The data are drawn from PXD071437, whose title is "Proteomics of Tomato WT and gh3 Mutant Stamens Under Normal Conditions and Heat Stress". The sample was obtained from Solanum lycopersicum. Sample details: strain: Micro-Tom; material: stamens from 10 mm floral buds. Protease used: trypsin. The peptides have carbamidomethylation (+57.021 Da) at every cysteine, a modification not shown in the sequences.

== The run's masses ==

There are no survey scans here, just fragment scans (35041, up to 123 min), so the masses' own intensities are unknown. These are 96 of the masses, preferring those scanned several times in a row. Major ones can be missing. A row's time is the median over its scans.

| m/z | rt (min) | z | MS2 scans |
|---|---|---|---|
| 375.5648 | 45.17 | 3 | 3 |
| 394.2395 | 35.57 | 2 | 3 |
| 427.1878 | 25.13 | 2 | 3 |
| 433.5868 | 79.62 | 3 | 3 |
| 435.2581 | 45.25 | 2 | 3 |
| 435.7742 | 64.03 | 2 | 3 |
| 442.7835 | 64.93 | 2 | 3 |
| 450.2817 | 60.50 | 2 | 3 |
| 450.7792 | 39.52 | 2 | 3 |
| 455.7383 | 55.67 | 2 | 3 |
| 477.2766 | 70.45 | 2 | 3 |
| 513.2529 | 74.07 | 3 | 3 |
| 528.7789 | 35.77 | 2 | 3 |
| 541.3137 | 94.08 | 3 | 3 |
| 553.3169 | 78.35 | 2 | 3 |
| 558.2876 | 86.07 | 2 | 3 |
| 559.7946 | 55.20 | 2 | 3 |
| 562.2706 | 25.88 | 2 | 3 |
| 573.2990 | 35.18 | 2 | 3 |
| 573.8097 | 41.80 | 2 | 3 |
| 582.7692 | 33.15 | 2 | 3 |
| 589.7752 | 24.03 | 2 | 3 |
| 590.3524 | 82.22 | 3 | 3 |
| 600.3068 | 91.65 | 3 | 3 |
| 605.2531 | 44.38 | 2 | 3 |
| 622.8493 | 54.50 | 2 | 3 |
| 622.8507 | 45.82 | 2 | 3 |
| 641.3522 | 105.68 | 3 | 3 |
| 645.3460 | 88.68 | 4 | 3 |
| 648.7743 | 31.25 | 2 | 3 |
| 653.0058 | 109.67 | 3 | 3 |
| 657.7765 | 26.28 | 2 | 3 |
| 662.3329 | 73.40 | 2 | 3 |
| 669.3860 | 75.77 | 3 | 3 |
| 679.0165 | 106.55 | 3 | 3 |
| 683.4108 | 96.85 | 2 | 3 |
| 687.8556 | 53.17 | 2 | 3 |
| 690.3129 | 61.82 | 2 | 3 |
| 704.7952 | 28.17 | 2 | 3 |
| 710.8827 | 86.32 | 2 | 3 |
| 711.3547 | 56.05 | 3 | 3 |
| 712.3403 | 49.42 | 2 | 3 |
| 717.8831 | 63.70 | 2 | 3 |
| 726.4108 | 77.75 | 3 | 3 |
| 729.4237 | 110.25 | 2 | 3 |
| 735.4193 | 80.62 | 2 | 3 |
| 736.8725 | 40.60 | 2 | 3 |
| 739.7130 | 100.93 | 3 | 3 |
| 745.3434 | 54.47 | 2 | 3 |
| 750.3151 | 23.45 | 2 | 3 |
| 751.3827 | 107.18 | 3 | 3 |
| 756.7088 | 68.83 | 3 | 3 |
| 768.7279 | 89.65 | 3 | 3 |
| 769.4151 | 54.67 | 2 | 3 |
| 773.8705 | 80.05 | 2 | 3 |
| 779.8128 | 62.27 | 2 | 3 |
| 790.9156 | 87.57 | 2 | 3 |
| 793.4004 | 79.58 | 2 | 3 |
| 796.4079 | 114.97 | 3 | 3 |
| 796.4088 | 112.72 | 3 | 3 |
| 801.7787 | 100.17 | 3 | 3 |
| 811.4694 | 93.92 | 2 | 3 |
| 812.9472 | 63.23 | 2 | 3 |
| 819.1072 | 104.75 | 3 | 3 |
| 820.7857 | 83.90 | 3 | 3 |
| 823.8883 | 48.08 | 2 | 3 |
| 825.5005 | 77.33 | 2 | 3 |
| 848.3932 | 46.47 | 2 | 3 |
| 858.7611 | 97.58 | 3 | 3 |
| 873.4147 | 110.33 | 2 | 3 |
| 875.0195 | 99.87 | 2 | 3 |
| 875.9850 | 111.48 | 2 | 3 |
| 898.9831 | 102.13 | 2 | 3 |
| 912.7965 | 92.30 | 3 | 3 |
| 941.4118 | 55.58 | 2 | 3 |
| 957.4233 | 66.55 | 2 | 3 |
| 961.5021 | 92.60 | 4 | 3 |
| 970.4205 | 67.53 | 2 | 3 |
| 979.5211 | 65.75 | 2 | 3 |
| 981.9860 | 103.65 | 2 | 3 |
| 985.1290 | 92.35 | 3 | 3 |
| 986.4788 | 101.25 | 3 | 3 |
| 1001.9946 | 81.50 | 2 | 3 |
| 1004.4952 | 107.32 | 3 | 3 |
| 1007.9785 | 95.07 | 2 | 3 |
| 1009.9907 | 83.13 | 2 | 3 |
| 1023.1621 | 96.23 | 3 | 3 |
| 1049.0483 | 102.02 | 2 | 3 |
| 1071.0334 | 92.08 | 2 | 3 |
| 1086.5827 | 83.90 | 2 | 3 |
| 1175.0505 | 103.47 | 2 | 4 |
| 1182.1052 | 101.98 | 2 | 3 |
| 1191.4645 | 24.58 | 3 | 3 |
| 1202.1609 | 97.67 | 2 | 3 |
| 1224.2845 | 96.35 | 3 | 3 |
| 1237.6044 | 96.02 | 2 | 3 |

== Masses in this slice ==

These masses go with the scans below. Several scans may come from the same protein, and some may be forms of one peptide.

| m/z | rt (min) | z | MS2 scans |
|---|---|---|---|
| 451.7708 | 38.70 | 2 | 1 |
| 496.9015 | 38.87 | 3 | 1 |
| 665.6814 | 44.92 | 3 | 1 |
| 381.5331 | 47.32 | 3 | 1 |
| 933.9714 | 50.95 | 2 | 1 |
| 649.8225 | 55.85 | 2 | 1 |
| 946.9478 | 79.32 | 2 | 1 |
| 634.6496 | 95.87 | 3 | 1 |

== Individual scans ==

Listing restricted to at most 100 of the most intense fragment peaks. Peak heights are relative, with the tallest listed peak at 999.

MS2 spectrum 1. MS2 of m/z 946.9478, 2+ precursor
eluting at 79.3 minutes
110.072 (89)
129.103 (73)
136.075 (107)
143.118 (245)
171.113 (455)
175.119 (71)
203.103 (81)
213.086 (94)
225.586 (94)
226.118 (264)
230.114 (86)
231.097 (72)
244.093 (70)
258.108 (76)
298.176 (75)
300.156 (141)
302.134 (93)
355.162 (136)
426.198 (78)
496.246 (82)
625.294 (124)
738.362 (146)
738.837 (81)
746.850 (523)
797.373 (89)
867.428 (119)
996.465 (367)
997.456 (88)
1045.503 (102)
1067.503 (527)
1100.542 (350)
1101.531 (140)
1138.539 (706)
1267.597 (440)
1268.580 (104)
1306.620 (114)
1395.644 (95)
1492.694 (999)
Peak annotations: y(1) +R = 175.119; y(5) = 625.294; y(7) +EI = 867.428; y(8) +E = 996.465; y(9) +A = 1067.503; y(10) +A = 1138.539; y(12) +QE = 1395.644; y(13) +P = 1492.694; y(13)(2+) = 746.850; y(14)(2+) +T = 797.373; b(2) +VA = 171.113; b(3) +E = 300.156; a(2) = 143.118; internal ET-CO = 203.103; internal ET-H2O = 213.086; internal PQ = 226.118; internal QE-CO = 230.114; internal ET = 231.097; internal QE = 258.108; internal AET = 302.134; internal PQE = 355.162; internal PQEA = 426.198; Y immonium = 136.075
Proposed sequence: VAETPQEAAEEIESYAR
Probability correct: 0.99
Protein: ABC transporter E family member 1 (ABCE1, A0A3Q7H7H5)

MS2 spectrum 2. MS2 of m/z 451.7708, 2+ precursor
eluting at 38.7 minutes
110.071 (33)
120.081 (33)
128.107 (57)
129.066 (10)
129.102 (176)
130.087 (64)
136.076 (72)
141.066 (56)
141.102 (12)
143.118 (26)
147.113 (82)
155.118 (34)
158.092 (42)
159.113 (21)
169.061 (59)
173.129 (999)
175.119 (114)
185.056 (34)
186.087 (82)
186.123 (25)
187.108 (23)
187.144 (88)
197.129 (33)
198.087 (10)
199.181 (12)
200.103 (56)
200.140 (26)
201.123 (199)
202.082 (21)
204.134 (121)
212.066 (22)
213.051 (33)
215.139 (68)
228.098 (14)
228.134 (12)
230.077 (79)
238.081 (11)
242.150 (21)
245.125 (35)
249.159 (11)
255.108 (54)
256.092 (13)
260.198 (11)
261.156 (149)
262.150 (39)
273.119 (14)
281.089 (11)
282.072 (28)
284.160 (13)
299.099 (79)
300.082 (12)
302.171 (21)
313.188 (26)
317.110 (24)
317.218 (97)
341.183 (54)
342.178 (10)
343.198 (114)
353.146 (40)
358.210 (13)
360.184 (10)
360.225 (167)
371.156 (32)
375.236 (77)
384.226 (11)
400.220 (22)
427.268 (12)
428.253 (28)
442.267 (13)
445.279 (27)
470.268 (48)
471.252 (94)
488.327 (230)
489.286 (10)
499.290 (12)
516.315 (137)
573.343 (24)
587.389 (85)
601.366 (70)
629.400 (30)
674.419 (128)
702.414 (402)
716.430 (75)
Peak annotations: y(1) +K = 147.113; y(2) +G = 204.134; y(3) +G = 261.156; y(4) +V = 360.225; y(6) +IQ = 601.366; y(7) +T = 702.414; b(2) +TV = 201.123; b(3) +T = 302.171; y(1)-H2O = 129.102; y(1)-NH3 = 130.087; y(2)-H2O = 186.123; y(2)-NH3 = 187.108; y(4)-NH3 = 343.198; y(5)-NH3 = 471.252; b(3)-H2O = 284.160; a(2) = 173.129; internal TI-CO = 187.144; internal TI-H2O = 197.129; internal QV-CO = 200.140; internal TI = 215.139; internal QV = 228.134; internal IQ = 242.150; internal QVGG = 342.178; internal VTIQ = 442.267
Proposed sequence: TVTIQVGGK
Probability correct: 0.99
Protein: Ribosomal eL28/Mak16 domain-containing protein (LOC101250778, A0A3Q7JA54)
Probable second peptide in the scan: ANSLAQLGK, 2+, precursor 451.26. Ions: b(2) = 186.087; b(3) = 273.119; y(3) = 317.218; y(4) = 445.279; y(5) = 516.315; y(6) = 629.400; y(7) = 716.430

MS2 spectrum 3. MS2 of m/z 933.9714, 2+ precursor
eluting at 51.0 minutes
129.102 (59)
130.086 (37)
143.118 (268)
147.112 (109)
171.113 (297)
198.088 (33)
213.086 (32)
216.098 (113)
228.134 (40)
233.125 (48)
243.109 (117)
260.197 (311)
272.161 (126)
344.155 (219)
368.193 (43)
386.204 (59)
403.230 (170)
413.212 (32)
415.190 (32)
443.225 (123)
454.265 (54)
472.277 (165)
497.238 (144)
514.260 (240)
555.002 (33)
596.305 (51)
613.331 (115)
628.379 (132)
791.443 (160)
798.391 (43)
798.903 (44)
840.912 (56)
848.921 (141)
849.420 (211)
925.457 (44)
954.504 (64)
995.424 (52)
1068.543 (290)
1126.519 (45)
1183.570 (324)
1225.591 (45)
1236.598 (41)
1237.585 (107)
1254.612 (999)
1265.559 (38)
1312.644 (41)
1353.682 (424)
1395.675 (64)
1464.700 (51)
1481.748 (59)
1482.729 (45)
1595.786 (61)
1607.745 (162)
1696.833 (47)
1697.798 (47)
Peak annotations: y(1) +K = 147.112; y(2) +L = 260.197; y(4) +PD = 472.277; y(5) +R = 628.379; y(6) +Y = 791.443; y(7) +Y = 954.504; y(8) +N = 1068.543; y(9) +D = 1183.570; y(10) +A = 1254.612; y(11) +V = 1353.682; y(12) +Q = 1481.748; y(13) +N = 1595.786; y(13)(2+) = 798.391; y(14) +T = 1696.833; y(14)(2+) = 848.921; b(2) +AV = 171.113; b(3) +T = 272.161; b(4) +N = 386.204; b(5) +Q = 514.260; b(6) +V = 613.331; b(12) = 1395.675; b(14) +PD = 1607.745; y(1)-H2O = 129.102; y(1)-NH3 = 130.086; y(4)-H2O = 454.265; y(10)-H2O = 1236.598; y(10)-NH3 = 1237.585; y(12)-NH3 = 1464.700; b(4)-H2O = 368.193; b(5)-NH3 = 497.238; b(6)-NH3 = 596.305; a(2) = 143.118; precursor-NH3(2+) = 925.457; internal TN-H2O = 198.088; internal PD = 213.086; internal TN = 216.098; internal QV = 228.134; internal NQ = 243.109; internal TNQ = 344.155; internal NQVA = 413.212; internal VTNQ = 443.225; y(14)(2+) M+1 = 849.420
Proposed sequence: AVTNQVADNYYRPDLK
Probability correct: 0.99
Protein: Ribosomal eL28/Mak16 domain-containing protein (LOC101250778, A0A3Q7JA54)

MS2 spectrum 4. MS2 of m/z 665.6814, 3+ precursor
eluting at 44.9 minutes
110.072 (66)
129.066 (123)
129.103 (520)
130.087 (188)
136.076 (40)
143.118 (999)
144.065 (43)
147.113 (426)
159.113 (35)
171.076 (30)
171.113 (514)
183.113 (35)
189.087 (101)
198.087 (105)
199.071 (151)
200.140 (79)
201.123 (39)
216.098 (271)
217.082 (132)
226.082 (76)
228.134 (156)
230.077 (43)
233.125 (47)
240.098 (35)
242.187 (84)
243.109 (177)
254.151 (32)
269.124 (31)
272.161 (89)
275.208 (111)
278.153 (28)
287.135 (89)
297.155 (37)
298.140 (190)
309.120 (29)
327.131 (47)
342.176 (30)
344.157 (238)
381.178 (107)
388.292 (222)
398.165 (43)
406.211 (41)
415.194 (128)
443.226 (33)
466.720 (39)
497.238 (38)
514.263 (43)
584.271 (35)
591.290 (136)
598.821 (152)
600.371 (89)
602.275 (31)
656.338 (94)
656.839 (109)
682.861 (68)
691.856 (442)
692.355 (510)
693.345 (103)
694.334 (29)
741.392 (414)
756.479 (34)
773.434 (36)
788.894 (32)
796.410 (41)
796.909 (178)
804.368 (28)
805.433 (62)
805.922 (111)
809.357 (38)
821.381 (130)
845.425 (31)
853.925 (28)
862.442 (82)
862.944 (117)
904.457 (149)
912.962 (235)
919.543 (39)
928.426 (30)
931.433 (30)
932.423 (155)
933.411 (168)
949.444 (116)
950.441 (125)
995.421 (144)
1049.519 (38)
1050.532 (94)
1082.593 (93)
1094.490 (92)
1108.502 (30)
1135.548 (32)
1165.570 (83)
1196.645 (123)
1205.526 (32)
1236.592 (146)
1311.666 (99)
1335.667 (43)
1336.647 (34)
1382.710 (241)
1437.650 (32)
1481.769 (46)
Compared with scan 3, this peptide measures about 128.09 Da heavier. Shared peaks include scan 3's b(2), b(3), b(5) and y(1). Shifted by that mass: scan 3's y(2) to 388.292 (y(3) here), y(4) to 600.371 (y(5) here), y(5) to 756.479 (y(6) here), y(6) to 919.543 (y(7) here), y(7) to 1082.593 (y(8) here).
Peak annotations: y(1) +K = 147.113; y(2) +K = 275.208; y(3) +L = 388.292; y(5) +PD = 600.371; y(6) +R = 756.479; y(7) +Y = 919.543; y(8) +Y = 1082.593; y(9) +N = 1196.645; y(9)(2+) = 598.821; y(10) +D = 1311.666; y(10)(2+) = 656.338; y(11) +A = 1382.710; y(11)(2+) = 691.856; y(12) +V = 1481.769; y(12)(2+) = 741.392; y(14)(2+) +NQ = 862.442; y(15)(2+) +T = 912.962; b(2) +AV = 171.113; b(3) +T = 272.161; b(5) +NQ = 514.263; b(14)(2+) = 804.368; y(1)-H2O = 129.103; y(1)-NH3 = 130.087; y(11)-H2O(2+) = 682.861; y(13)-H2O(2+) = 796.410; y(13)-NH3(2+) = 796.909; y(14)-NH3(2+) = 853.925; y(15)-NH3(2+) = 904.457; b(3)-H2O = 254.151; b(5)-NH3 = 497.238; a(2) = 143.118; internal VT-H2O = 183.113; internal TN-H2O = 198.087; internal QV-CO = 200.140; internal VT = 201.123; internal TN = 216.098; internal QV = 228.134; internal DN = 230.077; internal LK = 242.187; internal NQ = 243.109; internal NQV = 342.176; internal TNQ = 344.157; internal VTNQ = 443.226; Y immonium = 136.076; y(10)(2+) M+1 = 656.839; y(11)(2+) M+1 = 692.355; y(14)(2+) M+1 = 862.944
Proposed sequence: AVTNQVADNYYRPDLKK
Probability correct: 0.99
Protein: Ribosomal eL28/Mak16 domain-containing protein (LOC101250778, A0A3Q7JA54)
Probable second peptide in the scan: DTVQSAQQSVQETGQQMK, 3+, precursor 664.98. Ions: b(2) = 217.082; y(2) = 278.153; y(3) = 406.211; y(5) = 591.290; b(6) = 602.275; y(7) = 821.381; y(8) = 949.444; y(10) = 1135.548

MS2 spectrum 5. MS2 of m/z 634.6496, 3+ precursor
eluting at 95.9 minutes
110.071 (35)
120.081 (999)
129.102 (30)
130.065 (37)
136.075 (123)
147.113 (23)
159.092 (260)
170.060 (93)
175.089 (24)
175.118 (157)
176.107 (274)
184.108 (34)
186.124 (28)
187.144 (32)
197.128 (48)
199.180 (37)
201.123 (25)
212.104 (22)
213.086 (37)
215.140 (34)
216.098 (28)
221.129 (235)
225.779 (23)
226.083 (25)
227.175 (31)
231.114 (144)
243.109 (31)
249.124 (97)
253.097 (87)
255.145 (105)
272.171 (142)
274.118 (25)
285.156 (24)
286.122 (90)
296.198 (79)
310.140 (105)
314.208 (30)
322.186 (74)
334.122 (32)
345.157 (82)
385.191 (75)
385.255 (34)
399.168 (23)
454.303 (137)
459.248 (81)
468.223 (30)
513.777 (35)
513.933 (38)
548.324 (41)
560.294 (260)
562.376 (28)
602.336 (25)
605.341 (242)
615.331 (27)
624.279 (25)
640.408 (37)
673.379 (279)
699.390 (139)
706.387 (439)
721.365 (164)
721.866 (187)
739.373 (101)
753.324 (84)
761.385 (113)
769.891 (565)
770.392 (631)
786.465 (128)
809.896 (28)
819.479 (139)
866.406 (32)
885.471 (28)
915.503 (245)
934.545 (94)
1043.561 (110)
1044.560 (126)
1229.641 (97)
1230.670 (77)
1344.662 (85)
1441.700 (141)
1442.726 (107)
Peak annotations: y(1) +R = 175.118; y(2) +F = 322.186; y(3) +H = 459.248; y(4) +T = 560.294; y(5) +L = 673.379; y(6) +I = 786.465; y(7) +E = 915.503; y(8) +Q = 1043.561; y(9) +W = 1229.641; y(9)(2+) = 615.331; y(10) +D = 1344.662; y(11)(2+) +P = 721.365; y(12)(2+) +P = 769.891; b(2) +FT = 249.124; y(8)-NH3(2+) = 513.777; y(12)-NH3(2+) = 761.385; b(2)-H2O = 231.114; b(3)-H2O = 345.157; a(2) = 221.129; internal NP-CO = 184.108; internal LT-CO = 187.144; internal LT-H2O = 197.128; internal IL-CO = 199.180; internal NP = 212.104; internal PD = 213.086; internal LT = 215.140; internal TN = 216.098; internal IL = 227.175; internal PPD = 310.140; internal PDW = 399.168; internal PPDWQ = 624.279; internal PPDWQE = 753.324; H immonium = 110.071; F immonium = 120.081; W immonium = 159.092; y(11)(2+) M+1 = 721.866; y(12)(2+) M+1 = 770.392; y(8) M+1 = 1044.560
Proposed sequence: FTNPPDWQEILTHFR isolated at M+1
Probability correct: 0.99
Protein: ABC transporter E family member 1 (ABCE1, A0A3Q7H7H5)

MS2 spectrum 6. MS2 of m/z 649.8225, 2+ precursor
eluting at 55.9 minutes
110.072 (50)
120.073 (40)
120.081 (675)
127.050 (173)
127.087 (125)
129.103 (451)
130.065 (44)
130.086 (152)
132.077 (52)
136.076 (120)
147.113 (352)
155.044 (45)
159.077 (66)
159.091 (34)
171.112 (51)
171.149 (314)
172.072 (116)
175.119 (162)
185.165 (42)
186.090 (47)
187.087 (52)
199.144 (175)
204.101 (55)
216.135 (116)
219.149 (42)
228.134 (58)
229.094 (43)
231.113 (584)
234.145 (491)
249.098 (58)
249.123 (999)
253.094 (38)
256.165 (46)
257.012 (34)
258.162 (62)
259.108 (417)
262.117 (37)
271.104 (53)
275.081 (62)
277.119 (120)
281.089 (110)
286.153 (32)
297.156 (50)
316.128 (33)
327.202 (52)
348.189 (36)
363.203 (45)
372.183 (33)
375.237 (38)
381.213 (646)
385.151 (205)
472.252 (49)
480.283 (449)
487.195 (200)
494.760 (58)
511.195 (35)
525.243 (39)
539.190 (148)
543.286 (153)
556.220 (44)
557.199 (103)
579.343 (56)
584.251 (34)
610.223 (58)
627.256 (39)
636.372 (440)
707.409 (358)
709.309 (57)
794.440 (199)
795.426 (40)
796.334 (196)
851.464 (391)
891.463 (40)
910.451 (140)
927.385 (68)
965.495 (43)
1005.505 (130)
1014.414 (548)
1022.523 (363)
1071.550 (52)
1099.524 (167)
Peak annotations: y(1) +K = 147.113; y(2) +S = 234.145; y(3) +F = 381.213; y(4) +V = 480.283; y(5) +V = 579.343; y(6) +G = 636.372; y(7) +A = 707.409; y(8) +S = 794.440; y(9) +G = 851.464; y(10) +N = 965.495; y(11) +G = 1022.523; b(2) +EF = 277.119; y(1)-H2O = 129.103; y(1)-NH3 = 130.086; y(2)-H2O = 216.135; y(3)-H2O = 363.203; y(11)-NH3 = 1005.505; b(2)-H2O = 259.108; b(3)-H2O = 316.128; b(5)-H2O = 487.195; a(2) = 249.123; internal SA = 159.077; internal VV-CO = 171.149; internal GN = 172.072; internal VV = 199.144; internal AGV = 228.134; internal GNG = 229.094; internal GVV = 256.165; internal AGVV = 327.202; F immonium = 120.081
Proposed sequence: EFGNGSAGVVFSK
Probability correct: 0.99
Protein: Ribosomal eL28/Mak16 domain-containing protein (LOC101250778, A0A3Q7JA54)

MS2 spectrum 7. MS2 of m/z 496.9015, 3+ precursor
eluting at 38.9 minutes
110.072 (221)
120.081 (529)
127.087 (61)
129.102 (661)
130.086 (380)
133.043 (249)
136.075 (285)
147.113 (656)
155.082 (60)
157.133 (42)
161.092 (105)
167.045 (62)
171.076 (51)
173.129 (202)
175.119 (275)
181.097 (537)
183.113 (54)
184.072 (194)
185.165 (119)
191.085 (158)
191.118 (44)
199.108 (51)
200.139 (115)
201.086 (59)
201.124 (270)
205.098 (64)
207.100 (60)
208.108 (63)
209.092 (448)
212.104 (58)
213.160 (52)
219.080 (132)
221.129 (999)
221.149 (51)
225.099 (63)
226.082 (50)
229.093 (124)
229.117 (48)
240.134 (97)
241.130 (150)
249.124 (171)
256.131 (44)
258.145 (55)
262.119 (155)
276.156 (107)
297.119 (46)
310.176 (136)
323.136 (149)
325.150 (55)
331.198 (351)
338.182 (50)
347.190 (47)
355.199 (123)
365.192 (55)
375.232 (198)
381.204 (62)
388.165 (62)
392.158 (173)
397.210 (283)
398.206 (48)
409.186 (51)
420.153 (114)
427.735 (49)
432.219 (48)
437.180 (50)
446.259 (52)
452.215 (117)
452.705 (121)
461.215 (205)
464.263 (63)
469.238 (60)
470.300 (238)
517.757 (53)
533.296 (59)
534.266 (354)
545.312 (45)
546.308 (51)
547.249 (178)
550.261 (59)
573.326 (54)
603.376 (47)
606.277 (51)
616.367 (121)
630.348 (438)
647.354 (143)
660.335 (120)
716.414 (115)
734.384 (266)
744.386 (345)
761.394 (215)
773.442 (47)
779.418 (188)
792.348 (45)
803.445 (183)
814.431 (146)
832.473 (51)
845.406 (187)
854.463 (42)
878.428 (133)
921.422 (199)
Peak annotations: y(1) +K = 147.113; y(2) +Y = 310.176; y(3) +S = 397.210; y(3)(2+) = 199.108; y(4) +H = 534.266; y(5) +L = 647.354; y(6) +N = 761.394; y(6)(2+) = 381.204; y(7) +C = 921.422; y(7)(2+) = 461.215; y(8)(2+) +L = 517.757; y(1)-H2O = 129.102; y(1)-NH3 = 130.086; y(7)-H2O(2+) = 452.215; y(7)-NH3(2+) = 452.705; b(2)-H2O = 209.092; b(3)-H2O = 323.136; b(4)-H2O = 437.180; b(5)-H2O = 550.261; internal LHS = 338.182; internal NLH = 365.192; internal NLC = 388.165; H immonium = 110.072; C(cam) immonium = 133.043; Y immonium = 136.075
Proposed sequence: EPNNLCNLHSYK
Probability correct: 0.99
Protein: Ribosomal eL28/Mak16 domain-containing protein (LOC101250778, A0A3Q7JA54)
Probable second peptide in the scan: FGGAIDDAAR, 2+, precursor 496.74. Ions: y(1) = 175.119; b(2) = 205.098; b(3) = 262.119; y(4) = 432.219; y(5) = 547.249; y(6) = 660.335; y(9) = 845.406

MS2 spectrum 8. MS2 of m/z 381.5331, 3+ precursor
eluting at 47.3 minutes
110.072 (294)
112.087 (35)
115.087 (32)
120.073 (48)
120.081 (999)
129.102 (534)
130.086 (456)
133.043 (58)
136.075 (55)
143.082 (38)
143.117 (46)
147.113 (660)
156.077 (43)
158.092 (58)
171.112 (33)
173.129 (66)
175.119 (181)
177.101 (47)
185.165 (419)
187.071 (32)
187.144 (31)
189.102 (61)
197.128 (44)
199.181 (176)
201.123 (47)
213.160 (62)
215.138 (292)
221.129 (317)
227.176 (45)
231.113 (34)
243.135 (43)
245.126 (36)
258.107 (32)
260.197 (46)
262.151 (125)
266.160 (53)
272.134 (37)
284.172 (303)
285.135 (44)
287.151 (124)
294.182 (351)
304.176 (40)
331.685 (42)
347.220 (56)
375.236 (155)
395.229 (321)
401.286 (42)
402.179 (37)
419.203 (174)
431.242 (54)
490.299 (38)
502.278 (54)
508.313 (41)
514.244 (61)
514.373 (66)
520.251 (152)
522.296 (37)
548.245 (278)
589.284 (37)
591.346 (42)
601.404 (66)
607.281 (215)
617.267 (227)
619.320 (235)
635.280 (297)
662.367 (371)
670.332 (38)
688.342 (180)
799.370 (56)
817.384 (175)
Peak annotations: y(1) +K = 147.113; y(2) +F = 294.182; y(3) +T = 395.229; y(4) +L = 508.313; b(2) +FR = 304.176; b(3) +D = 419.203; b(4) +E = 548.245; b(5) +S = 635.280; y(1)-H2O = 129.102; y(1)-NH3 = 130.086; y(4)-H2O = 490.299; b(2)-NH3 = 287.151; b(3)-NH3 = 402.179; b(5)-H2O = 617.267; a(4) = 520.251; a(5) = 607.281; internal SL-CO = 173.129; internal LT-CO = 187.144; internal LT-H2O = 197.128; internal SL = 201.123; internal LT = 215.138; internal RD = 272.134; R-NH3 immonium = 112.087; F immonium = 120.081
Proposed sequence: FRDESLTFK
Probability correct: 0.99
Protein: ABC transporter E family member 1 (ABCE1, A0A3Q7H7H5)
Probable second peptide in the scan: VILEGEAFHK, 3+, precursor 381.55. Ions: b(2) = 213.160; y(2) = 284.172; y(3) = 431.242; y(4) = 502.278; y(6) = 688.342; y(7) = 817.384

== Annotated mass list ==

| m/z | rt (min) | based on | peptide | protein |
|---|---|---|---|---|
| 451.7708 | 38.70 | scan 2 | TVTIQVGGK | Ribosomal eL28/Mak16 domain-containing protein (A0A3Q7JA54) |
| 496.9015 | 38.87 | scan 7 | EPNNLCNLHSYK | Ribosomal eL28/Mak16 domain-containing protein (A0A3Q7JA54) |
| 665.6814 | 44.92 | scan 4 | AVTNQVADNYYRPDLKK | Ribosomal eL28/Mak16 domain-containing protein (A0A3Q7JA54) |
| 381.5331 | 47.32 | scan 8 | FRDESLTFK | ABCE1 |
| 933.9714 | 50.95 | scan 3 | AVTNQVADNYYRPDLK | Ribosomal eL28/Mak16 domain-containing protein (A0A3Q7JA54) |
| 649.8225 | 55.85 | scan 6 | EFGNGSAGVVFSK | Ribosomal eL28/Mak16 domain-containing protein (A0A3Q7JA54) |
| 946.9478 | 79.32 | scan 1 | VAETPQEAAEEIESYAR | ABCE1 |
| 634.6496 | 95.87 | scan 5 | FTNPPDWQEILTHFR isolated at M+1 | ABCE1 |

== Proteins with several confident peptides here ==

- Scans 1, 5 and 8: 3 peptides of ABC transporter E family member 1 (ABCE1, A0A3Q7H7H5). These scans cover residues 134-148 and 324-349 of its 605 residues.
- Scans 2, 3, 4, 6 and 7: 5 peptides of Ribosomal eL28/Mak16 domain-containing protein (LOC101250778, A0A3Q7JA54). These scans cover residues 23-47, 56-64 and 100-116 of its 143 residues.